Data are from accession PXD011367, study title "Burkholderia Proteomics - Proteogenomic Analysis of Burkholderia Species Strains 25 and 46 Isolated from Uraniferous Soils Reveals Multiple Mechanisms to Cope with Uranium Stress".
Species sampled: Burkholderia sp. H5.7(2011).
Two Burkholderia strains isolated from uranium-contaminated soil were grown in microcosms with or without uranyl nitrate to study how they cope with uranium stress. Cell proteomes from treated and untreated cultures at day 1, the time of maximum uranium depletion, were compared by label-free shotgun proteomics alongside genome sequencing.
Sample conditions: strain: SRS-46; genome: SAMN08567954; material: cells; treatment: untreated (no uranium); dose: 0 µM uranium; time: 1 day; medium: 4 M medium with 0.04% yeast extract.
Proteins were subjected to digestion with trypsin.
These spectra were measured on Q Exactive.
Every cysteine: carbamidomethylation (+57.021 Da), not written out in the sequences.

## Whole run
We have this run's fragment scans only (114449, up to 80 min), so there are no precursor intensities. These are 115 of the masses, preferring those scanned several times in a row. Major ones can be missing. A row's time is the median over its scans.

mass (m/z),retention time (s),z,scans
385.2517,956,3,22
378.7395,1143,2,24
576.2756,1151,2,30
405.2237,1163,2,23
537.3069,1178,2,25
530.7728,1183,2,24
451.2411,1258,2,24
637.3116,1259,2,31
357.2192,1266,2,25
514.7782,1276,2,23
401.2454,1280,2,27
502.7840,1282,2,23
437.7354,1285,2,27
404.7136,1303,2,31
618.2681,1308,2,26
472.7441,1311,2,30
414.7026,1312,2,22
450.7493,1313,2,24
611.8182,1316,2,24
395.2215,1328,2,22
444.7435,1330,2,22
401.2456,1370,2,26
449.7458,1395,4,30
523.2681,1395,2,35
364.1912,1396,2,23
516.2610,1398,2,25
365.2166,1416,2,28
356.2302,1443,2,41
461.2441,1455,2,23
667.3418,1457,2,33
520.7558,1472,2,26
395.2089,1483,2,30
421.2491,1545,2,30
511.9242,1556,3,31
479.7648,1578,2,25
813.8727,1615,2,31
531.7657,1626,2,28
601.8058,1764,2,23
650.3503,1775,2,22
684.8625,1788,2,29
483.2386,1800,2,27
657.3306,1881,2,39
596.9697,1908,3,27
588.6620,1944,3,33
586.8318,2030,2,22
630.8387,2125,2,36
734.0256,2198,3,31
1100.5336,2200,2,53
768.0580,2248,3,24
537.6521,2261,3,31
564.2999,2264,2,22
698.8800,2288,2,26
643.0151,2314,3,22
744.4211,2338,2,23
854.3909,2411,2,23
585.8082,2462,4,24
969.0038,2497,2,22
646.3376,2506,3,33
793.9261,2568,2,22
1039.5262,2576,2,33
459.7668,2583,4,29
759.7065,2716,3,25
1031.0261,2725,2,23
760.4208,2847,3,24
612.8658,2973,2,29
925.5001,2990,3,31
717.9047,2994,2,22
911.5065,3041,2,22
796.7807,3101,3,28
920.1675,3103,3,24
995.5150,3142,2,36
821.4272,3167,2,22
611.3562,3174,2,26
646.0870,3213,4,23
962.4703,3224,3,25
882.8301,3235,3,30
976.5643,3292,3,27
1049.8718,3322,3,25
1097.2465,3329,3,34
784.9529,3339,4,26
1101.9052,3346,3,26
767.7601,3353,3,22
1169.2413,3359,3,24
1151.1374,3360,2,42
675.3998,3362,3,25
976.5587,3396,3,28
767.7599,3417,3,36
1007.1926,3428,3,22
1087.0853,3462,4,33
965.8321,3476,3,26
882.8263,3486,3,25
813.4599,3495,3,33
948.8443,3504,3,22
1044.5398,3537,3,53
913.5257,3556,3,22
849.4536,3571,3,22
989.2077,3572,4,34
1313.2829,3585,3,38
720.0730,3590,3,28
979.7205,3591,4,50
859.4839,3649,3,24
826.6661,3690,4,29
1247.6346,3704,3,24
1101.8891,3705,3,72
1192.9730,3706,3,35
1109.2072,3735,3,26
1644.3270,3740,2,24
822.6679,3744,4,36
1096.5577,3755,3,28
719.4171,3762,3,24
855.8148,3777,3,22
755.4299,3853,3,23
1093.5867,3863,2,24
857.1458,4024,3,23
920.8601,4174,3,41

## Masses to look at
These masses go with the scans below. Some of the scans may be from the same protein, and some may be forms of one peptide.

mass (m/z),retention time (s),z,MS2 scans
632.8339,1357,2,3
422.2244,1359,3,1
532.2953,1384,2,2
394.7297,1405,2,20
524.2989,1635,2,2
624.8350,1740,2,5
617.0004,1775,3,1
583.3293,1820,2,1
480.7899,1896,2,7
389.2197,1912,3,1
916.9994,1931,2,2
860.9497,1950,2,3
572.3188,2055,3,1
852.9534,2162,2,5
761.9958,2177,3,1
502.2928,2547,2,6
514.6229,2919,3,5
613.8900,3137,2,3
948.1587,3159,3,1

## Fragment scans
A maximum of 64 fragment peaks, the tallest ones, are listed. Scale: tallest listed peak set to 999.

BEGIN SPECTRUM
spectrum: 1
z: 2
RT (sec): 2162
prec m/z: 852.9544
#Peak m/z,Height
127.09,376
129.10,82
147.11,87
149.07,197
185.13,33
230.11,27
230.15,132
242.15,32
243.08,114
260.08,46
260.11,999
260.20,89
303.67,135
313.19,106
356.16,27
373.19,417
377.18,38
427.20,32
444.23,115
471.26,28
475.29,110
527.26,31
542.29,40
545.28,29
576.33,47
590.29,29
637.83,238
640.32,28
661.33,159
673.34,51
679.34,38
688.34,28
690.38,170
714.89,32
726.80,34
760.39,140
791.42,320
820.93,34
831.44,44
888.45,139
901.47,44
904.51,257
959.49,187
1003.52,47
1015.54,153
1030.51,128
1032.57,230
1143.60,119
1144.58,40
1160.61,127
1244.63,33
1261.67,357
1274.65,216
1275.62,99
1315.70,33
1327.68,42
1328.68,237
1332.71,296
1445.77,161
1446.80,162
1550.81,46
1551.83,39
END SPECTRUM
What each peak is:
147.11 → y1
260.20 → y2
475.29 → y4
576.33 → y5
690.38 → y6
791.42 → y7
904.51 → y8
1032.57 → y9
1261.67 → y11
1332.71 → y12
1445.77 → y13
260.11 → b2
373.19 → b3
444.23 → b4
545.28 → b5
673.34 → b6
1015.54 → b9
129.10 → y1-H2O
1143.60 → y10-NH3
1244.63 → y11-NH3
1315.70 → y12-NH3
714.89 → y13-NH3++
243.08 → b2-NH3
356.16 → b3-NH3
427.20 → b4-NH3
527.26 → b5-H2O
185.13 → int. LA
230.11 → int. TQ
242.15 → int. QL
313.19 → int. QLA
471.26 → int. TQQL
Rank 1: MQLATQQLTNTSQLK (prob. 0.99)

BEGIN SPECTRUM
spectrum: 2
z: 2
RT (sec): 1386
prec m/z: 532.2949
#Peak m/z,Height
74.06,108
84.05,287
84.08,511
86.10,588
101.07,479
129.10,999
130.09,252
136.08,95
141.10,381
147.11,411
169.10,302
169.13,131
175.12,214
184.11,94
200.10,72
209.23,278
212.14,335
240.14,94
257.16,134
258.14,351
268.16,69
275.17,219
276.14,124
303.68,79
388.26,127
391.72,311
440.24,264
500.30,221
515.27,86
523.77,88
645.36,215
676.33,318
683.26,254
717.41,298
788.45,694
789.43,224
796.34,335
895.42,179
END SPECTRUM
What each peak is:
147.11 → y1
275.17 → y2
388.26 → y3
717.41 → y6
788.45 → y7
276.14 → b2
676.33 → b6
129.10 → y1-H2O
130.09 → y1-NH3
257.16 → y2-H2O
258.14 → y2-NH3
212.14 → b2-CH4SO
500.30 → precursor-CH4SO++
84.05 → E-H2O immonium
84.08 → K-NH3 immonium
86.10 → L/I immonium
101.07 → Q immonium
Rank 1: M[+15.9949]KASELLQK (prob. 0.99)

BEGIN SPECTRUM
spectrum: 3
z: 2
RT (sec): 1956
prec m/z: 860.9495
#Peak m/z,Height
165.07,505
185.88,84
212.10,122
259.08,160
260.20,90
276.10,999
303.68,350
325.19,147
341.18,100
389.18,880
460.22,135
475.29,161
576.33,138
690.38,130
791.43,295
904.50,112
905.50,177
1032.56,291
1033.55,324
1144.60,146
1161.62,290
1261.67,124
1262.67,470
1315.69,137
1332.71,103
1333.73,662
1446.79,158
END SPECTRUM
Against scan 1, this peptide measures about 15.99 Da heavier. Shared peaks include scan 1's y4, y5, y6, y7, y8, y9, y11 and y12. Moved by the same mass: that scan's b2 to 276.10, b3 to 389.18, b4 to 460.22.
What each peak is:
260.20 → y2
475.29 → y4
576.33 → y5
690.38 → y6
791.43 → y7
904.50 → y8
1032.56 → y9
1261.67 → y11
1332.71 → y12
276.10 → b2
389.18 → b3
460.22 → b4
1315.69 → y12-NH3
212.10 → b2-CH4SO
259.08 → b2-NH3
325.19 → b3-CH4SO
1033.55 → y9 13C
Rank 1: M[+15.9949]QLATQQLTNTSQLK (prob. 0.99)

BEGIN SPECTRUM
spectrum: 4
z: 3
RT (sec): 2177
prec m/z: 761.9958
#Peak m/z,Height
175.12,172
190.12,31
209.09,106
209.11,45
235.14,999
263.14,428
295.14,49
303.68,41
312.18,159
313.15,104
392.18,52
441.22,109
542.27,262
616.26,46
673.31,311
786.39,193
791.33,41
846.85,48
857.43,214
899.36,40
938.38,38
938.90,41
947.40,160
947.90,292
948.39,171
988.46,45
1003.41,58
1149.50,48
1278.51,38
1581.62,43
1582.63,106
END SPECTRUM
What each peak is:
175.12 → y1
312.18 → y2
441.22 → y3
542.27 → y4
673.31 → y5
786.39 → y6
857.43 → y7
988.46 → y8
263.14 → b2
392.18 → b3
938.38 → y16-NH3++
235.14 → a2
295.14 → int. PSQ-H2O
313.15 → int. PSQ
616.26 → int. PSQSTD
Rank 1: YVEPSQSTDECMALMTEHR (prob. 0.99)

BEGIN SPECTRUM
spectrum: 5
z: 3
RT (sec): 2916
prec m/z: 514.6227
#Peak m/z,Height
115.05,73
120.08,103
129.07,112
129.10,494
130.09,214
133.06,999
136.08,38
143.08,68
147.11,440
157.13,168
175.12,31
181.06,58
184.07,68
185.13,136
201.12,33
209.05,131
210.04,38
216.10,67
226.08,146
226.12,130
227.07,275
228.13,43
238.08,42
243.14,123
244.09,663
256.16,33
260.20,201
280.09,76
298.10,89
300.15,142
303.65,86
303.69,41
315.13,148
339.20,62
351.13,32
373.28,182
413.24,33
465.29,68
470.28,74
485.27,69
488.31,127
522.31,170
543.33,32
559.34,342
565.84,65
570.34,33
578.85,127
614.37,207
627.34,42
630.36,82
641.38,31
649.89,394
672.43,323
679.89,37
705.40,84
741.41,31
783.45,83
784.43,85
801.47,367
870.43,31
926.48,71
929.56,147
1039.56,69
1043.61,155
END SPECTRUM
What each peak is:
147.11 → y1
260.20 → y2
373.28 → y3
488.31 → y4
559.34 → y5
672.43 → y6
801.47 → y7
929.56 → y8
465.29 → y8++
1043.61 → y9
522.31 → y9++
578.85 → y10++
614.37 → y11++
649.89 → y12++
244.09 → b2
315.13 → b3
870.43 → b8
129.10 → y1-H2O
130.09 → y1-NH3
783.45 → y7-H2O
570.34 → y10-NH3++
705.40 → y13-NH3++
226.08 → b2-H2O
227.07 → b2-NH3
298.10 → b3-NH3
216.10 → a2
143.08 → int. AA
157.13 → int. AL-CO
185.13 → int. AL
228.13 → int. LN
243.14 → int. NK
256.16 → int. AAL
300.15 → int. LAD
413.24 → int. LADL
485.27 → int. LNKE
Rank 1: DQAALNKELADLLK (prob. 0.99)

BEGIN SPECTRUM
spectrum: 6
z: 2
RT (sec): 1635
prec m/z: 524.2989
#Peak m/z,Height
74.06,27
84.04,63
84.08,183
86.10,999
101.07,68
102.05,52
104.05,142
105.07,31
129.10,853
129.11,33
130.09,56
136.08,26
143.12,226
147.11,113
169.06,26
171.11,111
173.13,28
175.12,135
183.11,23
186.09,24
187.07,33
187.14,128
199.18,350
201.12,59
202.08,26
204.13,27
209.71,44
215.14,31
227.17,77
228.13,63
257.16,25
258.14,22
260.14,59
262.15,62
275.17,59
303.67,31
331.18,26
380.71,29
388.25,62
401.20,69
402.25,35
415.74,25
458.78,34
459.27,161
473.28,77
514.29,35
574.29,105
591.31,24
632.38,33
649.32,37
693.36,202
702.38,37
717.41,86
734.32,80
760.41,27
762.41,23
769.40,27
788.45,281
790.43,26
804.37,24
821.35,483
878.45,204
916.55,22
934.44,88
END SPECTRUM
Against scan 2, the neutral mass is about 15.99 Da lighter. Shared peaks include that scan's y1, y2, y3, y6 and y7. Moved by the same mass: that scan's b2 to 260.14.
What each peak is:
147.11 → y1
275.17 → y2
388.25 → y3
717.41 → y6
788.45 → y7
916.55 → y8
458.78 → y8++
260.14 → b2
331.18 → b3
129.10 → y1-H2O
130.09 → y1-NH3
257.16 → y2-H2O
258.14 → y2-NH3
401.20 → int. ASEL
84.04 → E-H2O immonium
84.08 → K-NH3 immonium
86.10 → L/I immonium
101.07 → Q immonium
102.05 → E immonium
104.05 → M immonium
Rank 1: MKASELLQK (prob. 0.99)
Another precursor seems to contribute: ILSCDGGGIR [z=2] - y1 175.12, b2 227.17, y4 402.25, y5 459.27, y6 574.29, y7 734.32, y8 821.35, y9 934.44

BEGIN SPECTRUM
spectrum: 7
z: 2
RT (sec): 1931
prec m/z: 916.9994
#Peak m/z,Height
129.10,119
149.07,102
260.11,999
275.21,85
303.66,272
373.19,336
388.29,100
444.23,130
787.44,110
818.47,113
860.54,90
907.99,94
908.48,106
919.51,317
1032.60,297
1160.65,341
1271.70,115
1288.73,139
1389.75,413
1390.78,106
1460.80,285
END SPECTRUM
Against scan 1, this peptide measures about 128.09 Da heavier. Recurring here: that scan's b2, b3 and b4. Moved by the same mass: that scan's y1 to 275.21 (y2 here), y2 to 388.29 (y3 here), y6 to 818.47 (y7 here), y7 to 919.51 (y8 here), y8 to 1032.60 (y9 here).
What each peak is:
275.21 → y2
388.29 → y3
818.47 → y7
919.51 → y8
1032.60 → y9
1160.65 → y10
1288.73 → y11
1389.75 → y12
1460.80 → y13
787.44 → y14++
260.11 → b2
373.19 → b3
444.23 → b4
129.10 → y1-H2O
1271.70 → y11-NH3
907.99 → precursor-H2O++
908.48 → precursor-NH3++
Rank 1: MQLATQQLTNTSQLKK (prob. 0.99)

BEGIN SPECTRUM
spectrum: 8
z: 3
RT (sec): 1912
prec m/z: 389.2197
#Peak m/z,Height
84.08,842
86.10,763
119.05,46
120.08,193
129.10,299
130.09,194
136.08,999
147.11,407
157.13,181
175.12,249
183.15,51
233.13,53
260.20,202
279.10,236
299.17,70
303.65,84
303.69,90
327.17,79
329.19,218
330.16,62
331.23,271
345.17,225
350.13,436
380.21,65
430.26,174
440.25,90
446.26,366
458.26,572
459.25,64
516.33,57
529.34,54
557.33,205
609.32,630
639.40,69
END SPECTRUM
What each peak is:
147.11 → y1
260.20 → y2
331.23 → y3
446.26 → y4
609.32 → y5
345.17 → b3
458.26 → b4
557.33 → b5
129.10 → y1-H2O
130.09 → y1-NH3
327.17 → b3-H2O
440.25 → b4-H2O
430.26 → a4
529.34 → a5
279.10 → int. YD
330.16 → int. TDL
350.13 → int. YDA
84.08 → K-NH3 immonium
86.10 → L/I immonium
136.08 → Y immonium
Rank 1: KTDLVYDAIK (prob. 0.99)

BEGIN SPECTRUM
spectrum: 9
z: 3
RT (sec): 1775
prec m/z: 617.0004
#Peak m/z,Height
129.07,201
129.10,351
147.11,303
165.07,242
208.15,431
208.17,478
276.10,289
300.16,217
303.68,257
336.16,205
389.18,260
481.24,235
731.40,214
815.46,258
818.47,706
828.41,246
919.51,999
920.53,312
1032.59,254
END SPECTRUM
Relative to scan 7, the neutral mass is about 16.00 Da heavier. Recurring here: scan 7's y7, y8 and y9. Shifted by that mass: that scan's b2 to 276.10, b3 to 389.18.
What each peak is:
147.11 → y1
818.47 → y7
919.51 → y8
1032.59 → y9
276.10 → b2
389.18 → b3
129.10 → y1-H2O
Rank 1: M[+15.9949]QLATQQLTNTSQLKK (prob. 0.90)

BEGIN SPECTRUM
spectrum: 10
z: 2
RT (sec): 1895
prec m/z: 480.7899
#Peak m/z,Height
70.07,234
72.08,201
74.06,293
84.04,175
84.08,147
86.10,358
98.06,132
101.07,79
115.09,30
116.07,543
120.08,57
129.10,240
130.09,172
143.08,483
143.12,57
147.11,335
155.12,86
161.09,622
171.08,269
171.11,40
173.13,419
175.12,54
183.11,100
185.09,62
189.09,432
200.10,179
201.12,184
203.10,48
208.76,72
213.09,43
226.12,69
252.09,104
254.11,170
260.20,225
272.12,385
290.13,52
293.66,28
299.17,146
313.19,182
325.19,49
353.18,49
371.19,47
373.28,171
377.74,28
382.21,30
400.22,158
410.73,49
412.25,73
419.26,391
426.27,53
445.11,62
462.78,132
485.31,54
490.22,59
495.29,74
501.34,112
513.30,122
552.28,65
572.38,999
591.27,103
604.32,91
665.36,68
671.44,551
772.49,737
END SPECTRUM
What each peak is:
147.11 → y1
260.20 → y2
373.28 → y3
501.34 → y4
572.38 → y5
671.44 → y6
772.49 → y7
189.09 → b2
290.13 → b3
129.10 → y1-H2O
130.09 → y1-NH3
377.74 → y7-H2O++
171.08 → b2-H2O
272.12 → b3-H2O
371.19 → b4-H2O
161.09 → a2
143.12 → int. VA-CO
171.11 → int. VA
173.13 → int. TV-CO
183.11 → int. TV-H2O
185.09 → int. TT-H2O
200.10 → int. AQ
201.12 → int. TV
203.10 → int. TT
299.17 → int. VAQ
313.19 → int. AQI
400.22 → int. TVAQ
412.25 → int. VAQI
426.27 → int. AQIL
72.08 → V immonium
74.06 → T immonium
84.04 → Q-NH3 immonium
84.08 → K-NH3 immonium
86.10 → L/I immonium
101.07 → Q immonium
Rank 1: STTVAQILK (prob. 0.99)

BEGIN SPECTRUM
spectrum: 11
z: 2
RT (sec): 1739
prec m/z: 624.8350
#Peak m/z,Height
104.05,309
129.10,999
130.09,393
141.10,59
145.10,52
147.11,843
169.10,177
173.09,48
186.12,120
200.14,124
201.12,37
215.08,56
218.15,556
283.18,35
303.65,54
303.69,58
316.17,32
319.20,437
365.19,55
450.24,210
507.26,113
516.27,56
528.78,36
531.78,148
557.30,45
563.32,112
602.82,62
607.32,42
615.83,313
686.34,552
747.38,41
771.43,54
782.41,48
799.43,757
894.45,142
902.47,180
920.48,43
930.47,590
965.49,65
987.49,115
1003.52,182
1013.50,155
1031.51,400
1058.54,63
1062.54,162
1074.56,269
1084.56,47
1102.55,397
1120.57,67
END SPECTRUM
What each peak is:
147.11 → y1
218.15 → y2
319.20 → y3
450.24 → y4
563.32 → y5
920.48 → y8
173.09 → b2
557.30 → b5
686.34 → b6
799.43 → b7
930.47 → b8
1031.51 → b9
516.27 → b9++
1102.55 → b10
129.10 → y1-H2O
130.09 → y1-NH3
200.14 → y2-H2O
201.12 → y2-NH3
902.47 → y8-H2O
782.41 → b7-NH3
1013.50 → b9-H2O
507.26 → b9-H2O++
145.10 → a2
771.43 → a7
1003.52 → a9
1074.56 → a10
615.83 → precursor-H2O++
104.05 → M immonium
Rank 1: ATRVEEIMTAK (prob. 0.99)

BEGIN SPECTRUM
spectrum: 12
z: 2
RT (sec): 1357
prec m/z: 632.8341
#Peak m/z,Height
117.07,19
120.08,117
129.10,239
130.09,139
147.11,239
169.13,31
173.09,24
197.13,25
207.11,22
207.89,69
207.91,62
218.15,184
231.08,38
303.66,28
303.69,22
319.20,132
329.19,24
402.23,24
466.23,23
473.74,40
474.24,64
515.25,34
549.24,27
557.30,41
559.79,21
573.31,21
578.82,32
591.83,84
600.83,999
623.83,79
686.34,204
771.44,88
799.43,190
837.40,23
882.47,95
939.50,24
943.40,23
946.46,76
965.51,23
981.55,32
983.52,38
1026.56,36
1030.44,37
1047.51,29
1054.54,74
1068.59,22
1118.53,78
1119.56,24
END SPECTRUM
Against scan 11, the neutral mass is about 16.00 Da heavier. Recurring here: scan 11's b2, b5, b6, b7, y1, y2 and y3. Shifted by that mass: that scan's b8 to 946.46, b9 to 1047.51, b10 to 1118.53, y4 to 466.23.
What each peak is:
147.11 → y1
218.15 → y2
319.20 → y3
466.23 → y4
837.40 → y7
173.09 → b2
329.19 → b3
557.30 → b5
686.34 → b6
799.43 → b7
946.46 → b8
473.74 → b8++
1047.51 → b9
1118.53 → b10
129.10 → y1-H2O
130.09 → y1-NH3
402.23 → y4-CH4SO
882.47 → b8-CH4SO
983.52 → b9-CH4SO
515.25 → b9-H2O++
1054.54 → b10-CH4SO
600.83 → precursor-CH4SO++
623.83 → precursor-H2O++
Rank 1: ATRVEEIM[+15.9949]TAK (prob. 0.99)

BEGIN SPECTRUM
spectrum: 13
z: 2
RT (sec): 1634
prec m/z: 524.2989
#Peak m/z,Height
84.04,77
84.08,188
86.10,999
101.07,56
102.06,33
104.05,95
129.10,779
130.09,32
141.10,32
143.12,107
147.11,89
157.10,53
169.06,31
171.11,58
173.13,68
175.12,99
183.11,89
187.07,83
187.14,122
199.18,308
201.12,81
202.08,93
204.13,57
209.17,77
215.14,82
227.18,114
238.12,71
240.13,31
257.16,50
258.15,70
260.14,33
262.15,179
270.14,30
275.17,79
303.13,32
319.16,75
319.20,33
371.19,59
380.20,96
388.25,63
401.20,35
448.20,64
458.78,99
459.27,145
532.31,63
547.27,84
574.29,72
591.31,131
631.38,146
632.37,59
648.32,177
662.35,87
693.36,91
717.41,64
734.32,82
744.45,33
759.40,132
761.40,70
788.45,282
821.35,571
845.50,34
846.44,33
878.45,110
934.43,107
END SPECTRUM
Same precursor as scan 6 and at about the same time. The peaks in common include scan 6's b2, y1, y2, y3, y6, y7 and y8++.
What each peak is:
147.11 → y1
275.17 → y2
388.25 → y3
717.41 → y6
788.45 → y7
458.78 → y8++
260.14 → b2
129.10 → y1-H2O
130.09 → y1-NH3
257.16 → y2-H2O
258.15 → y2-NH3
401.20 → int. ASEL
84.04 → E-H2O immonium
84.08 → K-NH3 immonium
86.10 → L/I immonium
101.07 → Q immonium
102.06 → E immonium
104.05 → M immonium
Rank 1: MKASELLQK (prob. 0.99)
Another precursor seems to contribute: EGVITVEDGK [z=2] - b2 187.07, y2 204.13, y3 319.16, y4 448.20, y5 547.27, y6 648.32, y7 761.40

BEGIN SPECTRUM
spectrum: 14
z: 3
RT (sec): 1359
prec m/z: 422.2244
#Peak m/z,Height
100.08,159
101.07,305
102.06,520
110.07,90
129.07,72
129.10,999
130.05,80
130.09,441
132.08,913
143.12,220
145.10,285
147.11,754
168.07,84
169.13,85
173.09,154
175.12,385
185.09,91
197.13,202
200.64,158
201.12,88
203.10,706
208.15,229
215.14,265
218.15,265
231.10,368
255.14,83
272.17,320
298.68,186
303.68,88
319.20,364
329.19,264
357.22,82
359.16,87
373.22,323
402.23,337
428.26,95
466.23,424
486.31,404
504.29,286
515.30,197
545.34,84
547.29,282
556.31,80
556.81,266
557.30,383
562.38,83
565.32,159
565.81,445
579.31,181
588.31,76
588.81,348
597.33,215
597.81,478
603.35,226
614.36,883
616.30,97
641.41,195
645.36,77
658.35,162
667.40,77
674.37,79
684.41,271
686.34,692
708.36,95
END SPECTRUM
Same neutral mass as scan 12, in a different charge state and at about the same time. The peaks in common include that scan's b2, b3, b5, b6, y1, y2, y3 and y4.
What each peak is:
147.11 → y1
218.15 → y2
319.20 → y3
466.23 → y4
579.31 → y5
708.36 → y6
173.09 → b2
329.19 → b3
428.26 → b4
557.30 → b5
686.34 → b6
129.10 → y1-H2O
130.09 → y1-NH3
201.12 → y2-NH3
402.23 → y4-CH4SO
588.31 → y10-H2O++
588.81 → y10-NH3++
145.10 → a2
658.35 → a6
102.06 → E immonium
Rank 1: ATRVEEIM[+15.9949]TAK (prob. 0.99)

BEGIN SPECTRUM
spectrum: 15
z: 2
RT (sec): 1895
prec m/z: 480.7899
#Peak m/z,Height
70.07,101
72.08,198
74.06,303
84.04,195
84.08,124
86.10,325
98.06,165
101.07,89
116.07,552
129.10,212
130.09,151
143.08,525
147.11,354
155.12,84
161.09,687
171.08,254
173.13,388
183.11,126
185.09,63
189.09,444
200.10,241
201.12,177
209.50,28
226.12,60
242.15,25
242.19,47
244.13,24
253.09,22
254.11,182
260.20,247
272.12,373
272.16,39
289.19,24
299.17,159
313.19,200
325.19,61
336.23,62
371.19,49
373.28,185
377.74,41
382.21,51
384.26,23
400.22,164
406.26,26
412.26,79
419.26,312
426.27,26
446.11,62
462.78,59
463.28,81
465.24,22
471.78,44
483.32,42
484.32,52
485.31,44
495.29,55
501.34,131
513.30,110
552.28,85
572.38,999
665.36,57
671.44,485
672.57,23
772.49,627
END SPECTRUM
The same precursor as scan 10 and at about the same time. Shared peaks include that scan's b2, y1, y2, y3, y4, y5, y6 and y7.
What each peak is:
147.11 → y1
260.20 → y2
373.28 → y3
501.34 → y4
572.38 → y5
671.44 → y6
336.23 → y6++
772.49 → y7
189.09 → b2
129.10 → y1-H2O
130.09 → y1-NH3
242.19 → y2-H2O
377.74 → y7-H2O++
171.08 → b2-H2O
272.12 → b3-H2O
371.19 → b4-H2O
161.09 → a2
471.78 → precursor-H2O++
173.13 → int. TV-CO
183.11 → int. TV-H2O
200.10 → int. AQ
201.12 → int. TV
242.15 → int. QI
299.17 → int. VAQ
313.19 → int. AQI
400.22 → int. TVAQ
412.26 → int. VAQI
426.27 → int. AQIL
72.08 → V immonium
74.06 → T immonium
84.04 → Q-NH3 immonium
84.08 → K-NH3 immonium
86.10 → L/I immonium
101.07 → Q immonium
Rank 1: STTVAQILK (prob. 0.99)

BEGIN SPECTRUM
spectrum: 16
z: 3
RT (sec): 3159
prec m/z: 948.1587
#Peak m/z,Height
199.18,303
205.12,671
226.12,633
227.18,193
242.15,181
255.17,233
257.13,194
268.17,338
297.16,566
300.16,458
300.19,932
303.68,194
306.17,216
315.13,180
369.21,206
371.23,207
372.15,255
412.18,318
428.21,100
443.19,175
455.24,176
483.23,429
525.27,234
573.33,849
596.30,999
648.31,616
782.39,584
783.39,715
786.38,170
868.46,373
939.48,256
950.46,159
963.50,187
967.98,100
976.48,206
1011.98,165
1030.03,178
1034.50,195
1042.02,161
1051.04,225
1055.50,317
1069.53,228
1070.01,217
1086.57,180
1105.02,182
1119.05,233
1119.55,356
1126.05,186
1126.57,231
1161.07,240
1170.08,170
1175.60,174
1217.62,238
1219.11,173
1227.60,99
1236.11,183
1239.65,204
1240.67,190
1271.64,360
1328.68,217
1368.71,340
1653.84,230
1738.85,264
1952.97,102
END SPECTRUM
What each peak is:
205.12 → y2
306.17 → y3
573.33 → y6
868.46 → y9
1236.11 → y22++
1271.64 → y23++
300.19 → b3
371.23 → b4
1219.11 → b22++
1170.08 → y21-NH3++
1227.60 → y22-NH3++
1368.71 → y25-H2O++
596.30 → b6-H2O
1126.05 → b20-H2O++
268.17 → int. PAV
300.16 → int. IAD
315.13 → int. ADQ
369.21 → int. TPAV
372.15 → int. DQQ
428.21 → int. IADQ
443.19 → int. ADQQ
Rank 1: SVIADQQFTISQLEHYIHGTPAVTSV isolated at M+1 (prob. 0.90)

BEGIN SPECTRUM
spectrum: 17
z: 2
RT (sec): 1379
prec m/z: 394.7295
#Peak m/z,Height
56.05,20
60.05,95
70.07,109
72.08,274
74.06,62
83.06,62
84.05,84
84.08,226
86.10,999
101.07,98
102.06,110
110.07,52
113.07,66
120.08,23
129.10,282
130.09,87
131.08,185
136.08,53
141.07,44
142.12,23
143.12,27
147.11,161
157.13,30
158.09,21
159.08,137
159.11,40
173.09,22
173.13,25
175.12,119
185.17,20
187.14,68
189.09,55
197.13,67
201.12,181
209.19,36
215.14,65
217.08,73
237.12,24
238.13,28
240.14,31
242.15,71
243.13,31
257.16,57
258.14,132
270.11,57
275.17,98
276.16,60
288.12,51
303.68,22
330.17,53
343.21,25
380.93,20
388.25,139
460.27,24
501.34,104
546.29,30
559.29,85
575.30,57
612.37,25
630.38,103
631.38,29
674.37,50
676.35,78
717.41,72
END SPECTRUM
Relative to scan 6, this peptide measures about 259.14 Da lighter. The peaks in common include that scan's y1, y2, y3 and y6.
What each peak is:
147.11 → y1
275.17 → y2
388.25 → y3
501.34 → y4
630.38 → y5
717.41 → y6
159.08 → b2
288.12 → b3
129.10 → y1-H2O
130.09 → y1-NH3
257.16 → y2-H2O
258.14 → y2-NH3
612.37 → y5-H2O
141.07 → b2-H2O
270.11 → b3-H2O
131.08 → a2
189.09 → int. SE-CO
215.14 → int. EL-CO
217.08 → int. SE
242.15 → int. LQ
243.13 → int. EL
330.17 → int. SEL
60.05 → S immonium
84.05 → E-H2O immonium
84.08 → K-NH3 immonium
86.10 → L/I immonium
101.07 → Q immonium
102.06 → E immonium
Rank 1: ASELLQK (prob. 0.99)

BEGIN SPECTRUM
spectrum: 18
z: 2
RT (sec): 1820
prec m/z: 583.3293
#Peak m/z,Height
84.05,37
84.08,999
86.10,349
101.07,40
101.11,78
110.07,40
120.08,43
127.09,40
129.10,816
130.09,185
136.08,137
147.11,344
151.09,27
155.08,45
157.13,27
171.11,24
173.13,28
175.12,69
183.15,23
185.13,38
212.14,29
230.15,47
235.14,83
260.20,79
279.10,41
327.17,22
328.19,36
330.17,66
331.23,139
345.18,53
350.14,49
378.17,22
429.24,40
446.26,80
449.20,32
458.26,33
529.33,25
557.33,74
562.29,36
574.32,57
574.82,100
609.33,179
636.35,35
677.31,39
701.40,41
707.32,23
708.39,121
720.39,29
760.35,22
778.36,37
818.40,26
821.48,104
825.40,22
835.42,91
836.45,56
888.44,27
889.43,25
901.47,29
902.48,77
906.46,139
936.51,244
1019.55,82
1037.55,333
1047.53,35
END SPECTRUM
Same neutral mass as scan 8, at another charge, but 2 min earlier. Recurring here: scan 8's b3, b4, b5, y1, y2, y3, y4 and y5.
What each peak is:
147.11 → y1
260.20 → y2
331.23 → y3
446.26 → y4
609.33 → y5
708.39 → y6
821.48 → y7
936.51 → y8
1037.55 → y9
230.15 → b2
345.18 → b3
458.26 → b4
557.33 → b5
720.39 → b6
835.42 → b7
906.46 → b8
1019.55 → b9
129.10 → y1-H2O
130.09 → y1-NH3
429.24 → y4-NH3
212.14 → b2-H2O
327.17 → b3-H2O
818.40 → b7-NH3
889.43 → b8-NH3
101.11 → a1
529.33 → a5
574.32 → precursor-H2O++
574.82 → precursor-NH3++
157.13 → int. AI-CO
185.13 → int. AI
279.10 → int. YD
330.17 → int. TDL
350.14 → int. YDA
378.17 → int. VYD
449.20 → int. VYDA
84.08 → K-NH3 immonium
86.10 → L/I immonium
136.08 → Y immonium
Rank 1: KTDLVYDAIK (prob. 0.99)

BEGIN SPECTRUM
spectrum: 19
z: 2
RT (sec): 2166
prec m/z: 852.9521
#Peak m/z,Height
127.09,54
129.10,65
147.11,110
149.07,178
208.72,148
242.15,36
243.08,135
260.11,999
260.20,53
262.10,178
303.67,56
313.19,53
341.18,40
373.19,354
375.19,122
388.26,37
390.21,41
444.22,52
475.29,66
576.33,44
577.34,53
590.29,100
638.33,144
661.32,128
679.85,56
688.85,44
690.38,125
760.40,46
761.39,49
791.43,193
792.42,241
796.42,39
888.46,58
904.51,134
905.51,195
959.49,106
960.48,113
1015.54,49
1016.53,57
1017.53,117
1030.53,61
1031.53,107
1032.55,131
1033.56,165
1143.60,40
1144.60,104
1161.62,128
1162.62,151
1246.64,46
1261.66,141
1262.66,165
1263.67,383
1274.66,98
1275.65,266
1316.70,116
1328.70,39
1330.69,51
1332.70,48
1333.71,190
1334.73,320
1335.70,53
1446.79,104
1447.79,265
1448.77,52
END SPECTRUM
The same precursor as scan 1 and at about the same time. Recurring here: scan 1's y4, y5, y6, y7, y8, y9, y11 and y12.
What each peak is:
147.11 → y1
260.20 → y2
388.26 → y3
475.29 → y4
576.33 → y5
690.38 → y6
791.43 → y7
904.51 → y8
1032.55 → y9
1261.66 → y11
1332.70 → y12
260.11 → b2
373.19 → b3
444.22 → b4
1015.54 → b9
129.10 → y1-H2O
1143.60 → y10-NH3
243.08 → b2-NH3
313.19 → int. QLA
1033.56 → y9 13C
1262.66 → y11 13C
Rank 1: MQLATQQLTNTSQLK (prob. 0.99)

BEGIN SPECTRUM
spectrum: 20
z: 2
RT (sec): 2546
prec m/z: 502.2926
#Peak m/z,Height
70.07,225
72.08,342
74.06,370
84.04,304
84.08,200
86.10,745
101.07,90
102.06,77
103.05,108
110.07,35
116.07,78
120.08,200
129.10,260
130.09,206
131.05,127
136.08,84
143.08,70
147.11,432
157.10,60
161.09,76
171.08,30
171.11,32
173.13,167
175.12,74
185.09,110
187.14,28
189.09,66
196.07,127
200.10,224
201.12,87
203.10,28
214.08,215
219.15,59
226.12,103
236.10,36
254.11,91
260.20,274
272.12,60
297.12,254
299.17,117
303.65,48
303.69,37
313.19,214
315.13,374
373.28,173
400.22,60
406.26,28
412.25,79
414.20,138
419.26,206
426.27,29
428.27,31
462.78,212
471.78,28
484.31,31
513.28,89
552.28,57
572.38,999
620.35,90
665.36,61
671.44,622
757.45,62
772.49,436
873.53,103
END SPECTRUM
Compared with scan 10, this peptide measures about 43.01 Da heavier. Shared peaks include that scan's y1, y2, y3, y5, y6 and y7.
What each peak is:
147.11 → y1
260.20 → y2
373.28 → y3
572.38 → y5
671.44 → y6
772.49 → y7
873.53 → y8
131.05 → b1
129.10 → y1-H2O
130.09 → y1-NH3
484.31 → y4-NH3
428.27 → y8-H2O++
214.08 → b2-H2O
315.13 → b3-H2O
414.20 → b4-H2O
103.05 → a1
171.11 → int. VA
173.13 → int. TV-CO
185.09 → int. TT-H2O
200.10 → int. AQ
201.12 → int. TV
203.10 → int. TT
299.17 → int. VAQ
313.19 → int. AQI
400.22 → int. TVAQ
412.25 → int. VAQI
426.27 → int. AQIL
72.08 → V immonium
74.06 → T immonium
84.04 → Q-NH3 immonium
84.08 → K-NH3 immonium
86.10 → L/I immonium
101.07 → Q immonium
Rank 1: [+43.0058]-STTVAQILK (prob. 0.90)

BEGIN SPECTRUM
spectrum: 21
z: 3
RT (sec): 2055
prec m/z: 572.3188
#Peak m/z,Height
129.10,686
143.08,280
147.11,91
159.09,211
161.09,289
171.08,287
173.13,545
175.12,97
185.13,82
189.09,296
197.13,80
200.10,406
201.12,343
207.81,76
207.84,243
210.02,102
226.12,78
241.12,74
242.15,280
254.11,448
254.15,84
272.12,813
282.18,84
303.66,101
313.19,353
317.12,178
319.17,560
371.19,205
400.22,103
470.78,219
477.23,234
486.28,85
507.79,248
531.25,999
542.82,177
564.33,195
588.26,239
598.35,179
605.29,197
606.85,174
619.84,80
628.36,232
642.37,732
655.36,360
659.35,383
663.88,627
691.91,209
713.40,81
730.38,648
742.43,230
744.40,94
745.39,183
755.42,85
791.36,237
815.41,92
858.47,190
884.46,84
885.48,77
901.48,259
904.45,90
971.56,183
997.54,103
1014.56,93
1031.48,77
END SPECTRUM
Against scan 10, this peptide measures about 754.37 Da heavier. Shared peaks include that scan's b2. Shifted by that mass: scan 10's y1 to 901.48 (y8 here), y2 to 1014.56 (y9 here).
What each peak is:
175.12 → y1
319.17 → y3
531.25 → y5
659.35 → y6
730.38 → y7
901.48 → y8
1014.56 → y9
507.79 → y9++
564.33 → y10++
628.36 → y11++
663.88 → y12++
713.40 → y13++
189.09 → b2
884.46 → y8-NH3
997.54 → y9-NH3
619.84 → y11-NH3++
655.36 → y12-NH3++
755.42 → y14-NH3++
171.08 → b2-H2O
272.12 → b3-H2O
371.19 → b4-H2O
161.09 → a2
173.13 → int. TV-CO
200.10 → int. AQ
201.12 → int. TV
242.15 → int. QI
313.19 → int. AQI
400.22 → int. TVAQ
Rank 1: STTVAQILK[+43.0058]AKPDSGR (prob. 0.90)

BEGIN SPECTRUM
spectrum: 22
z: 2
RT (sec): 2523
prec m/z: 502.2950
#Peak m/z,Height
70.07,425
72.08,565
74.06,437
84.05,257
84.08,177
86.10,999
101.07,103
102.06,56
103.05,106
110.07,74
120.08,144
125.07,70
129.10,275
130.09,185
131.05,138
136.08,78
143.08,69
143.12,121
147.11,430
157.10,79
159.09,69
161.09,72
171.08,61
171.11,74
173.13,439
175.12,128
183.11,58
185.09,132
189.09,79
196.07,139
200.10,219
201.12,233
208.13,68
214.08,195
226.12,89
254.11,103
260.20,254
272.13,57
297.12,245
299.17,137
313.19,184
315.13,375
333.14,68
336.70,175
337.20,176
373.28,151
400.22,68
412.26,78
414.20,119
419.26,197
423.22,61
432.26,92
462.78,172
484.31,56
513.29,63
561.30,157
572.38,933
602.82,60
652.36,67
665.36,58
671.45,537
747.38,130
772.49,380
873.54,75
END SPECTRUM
Same precursor as scan 20 and at about the same time. Shared peaks include that scan's b1, y1, y2, y3, y5, y6, y7 and y8.
What each peak is:
147.11 → y1
260.20 → y2
373.28 → y3
572.38 → y5
671.45 → y6
772.49 → y7
873.54 → y8
131.05 → b1
333.14 → b3
129.10 → y1-H2O
130.09 → y1-NH3
484.31 → y4-NH3
214.08 → b2-H2O
315.13 → b3-H2O
414.20 → b4-H2O
103.05 → a1
143.12 → int. VA-CO
171.11 → int. VA
173.13 → int. TV-CO
183.11 → int. TV-H2O
200.10 → int. AQ
201.12 → int. TV
299.17 → int. VAQ
313.19 → int. AQI
400.22 → int. TVAQ
412.26 → int. VAQI
72.08 → V immonium
74.06 → T immonium
84.05 → Q-NH3 immonium
84.08 → K-NH3 immonium
86.10 → L/I immonium
101.07 → Q immonium
Rank 1: [+43.0058]-STTVAQILK (prob. 0.90)

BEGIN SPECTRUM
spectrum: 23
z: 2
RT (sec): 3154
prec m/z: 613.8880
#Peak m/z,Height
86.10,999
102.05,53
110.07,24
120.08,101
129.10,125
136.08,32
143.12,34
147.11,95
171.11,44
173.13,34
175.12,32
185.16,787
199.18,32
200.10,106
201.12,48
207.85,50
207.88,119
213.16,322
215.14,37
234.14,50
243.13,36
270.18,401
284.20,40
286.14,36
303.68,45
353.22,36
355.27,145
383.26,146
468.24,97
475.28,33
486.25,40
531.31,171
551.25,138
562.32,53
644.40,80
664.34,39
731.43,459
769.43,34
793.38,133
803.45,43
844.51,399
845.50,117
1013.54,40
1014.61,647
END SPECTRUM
What each peak is:
147.11 → y1
531.31 → y5
644.40 → y6
731.43 → y7
844.51 → y8
1014.61 → y10
213.16 → b2
270.18 → b3
383.26 → b4
129.10 → y1-H2O
185.16 → a2
355.27 → a4
143.12 → int. GL-CO
171.11 → int. GL
173.13 → int. IS-CO
201.12 → int. IS
284.20 → int. GLI
286.14 → int. IGD
86.10 → L/I immonium
Rank 1: LVGLISIGDLVK (prob. 0.99)

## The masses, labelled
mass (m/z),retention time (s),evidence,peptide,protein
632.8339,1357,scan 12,ATRVEEIM[+15.9949]TAK,Inosine-5-monophosphate dehydrogenase (A0A1B4Q1N1)
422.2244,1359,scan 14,ATRVEEIM[+15.9949]TAK,Inosine-5-monophosphate dehydrogenase (A0A1B4Q1N1)
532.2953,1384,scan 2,M[+15.9949]KASELLQK,rpmC
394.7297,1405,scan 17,ASELLQK,rpmC
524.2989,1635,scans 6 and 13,MKASELLQK,rpmC
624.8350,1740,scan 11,ATRVEEIMTAK,Inosine-5-monophosphate dehydrogenase (A0A1B4Q1N1)
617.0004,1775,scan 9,M[+15.9949]QLATQQLTNTSQLKK,rpmC
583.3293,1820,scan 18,KTDLVYDAIK,Inosine-5-monophosphate dehydrogenase (A0A1B4Q1N1)
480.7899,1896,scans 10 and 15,STTVAQILK,Inosine-5-monophosphate dehydrogenase (A0A1B4Q1N1)
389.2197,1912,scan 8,KTDLVYDAIK,Inosine-5-monophosphate dehydrogenase (A0A1B4Q1N1)
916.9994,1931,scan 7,MQLATQQLTNTSQLKK,rpmC
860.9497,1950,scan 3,M[+15.9949]QLATQQLTNTSQLK,rpmC
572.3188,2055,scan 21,STTVAQILK[+43.0058]AKPDSGR,Inosine-5-monophosphate dehydrogenase (A0A1B4Q1N1)
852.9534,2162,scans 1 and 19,MQLATQQLTNTSQLK,rpmC
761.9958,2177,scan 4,YVEPSQSTDECMALMTEHR,Inosine-5-monophosphate dehydrogenase (A0A1B4Q1N1)
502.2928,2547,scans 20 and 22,[+43.0058]-STTVAQILK,Inosine-5-monophosphate dehydrogenase (A0A1B4Q1N1)
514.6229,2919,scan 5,DQAALNKELADLLK,rpmC
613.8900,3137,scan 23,LVGLISIGDLVK,Inosine-5-monophosphate dehydrogenase (A0A1B4Q1N1)
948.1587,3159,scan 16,SVIADQQFTISQLEHYIHGTPAVTSV isolated at M+1,Inosine-5-monophosphate dehydrogenase (A0A1B4Q1N1)

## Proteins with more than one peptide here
- Scans 1, 2, 3, 5, 6, 7, 9, 13, 17 and 19: 5 peptides of Large ribosomal subunit protein uL29 (rpmC, A0A081V0X8, Burkholderia cepacia). These scans cover residues 1-23 and 30-45 of its 64 residues.
- Scans 4, 8, 10, 11, 12, 14, 15, 16, 18, 20, 21, 22 and 23: 7 peptides of Inosine-5-monophosphate dehydrogenase (WT26_30320, A0A1B4Q1N1, Burkholderia cepacia). These scans cover residues 2-17, 24-33, 73-83, 86-104 and 116-153 of its 153 residues.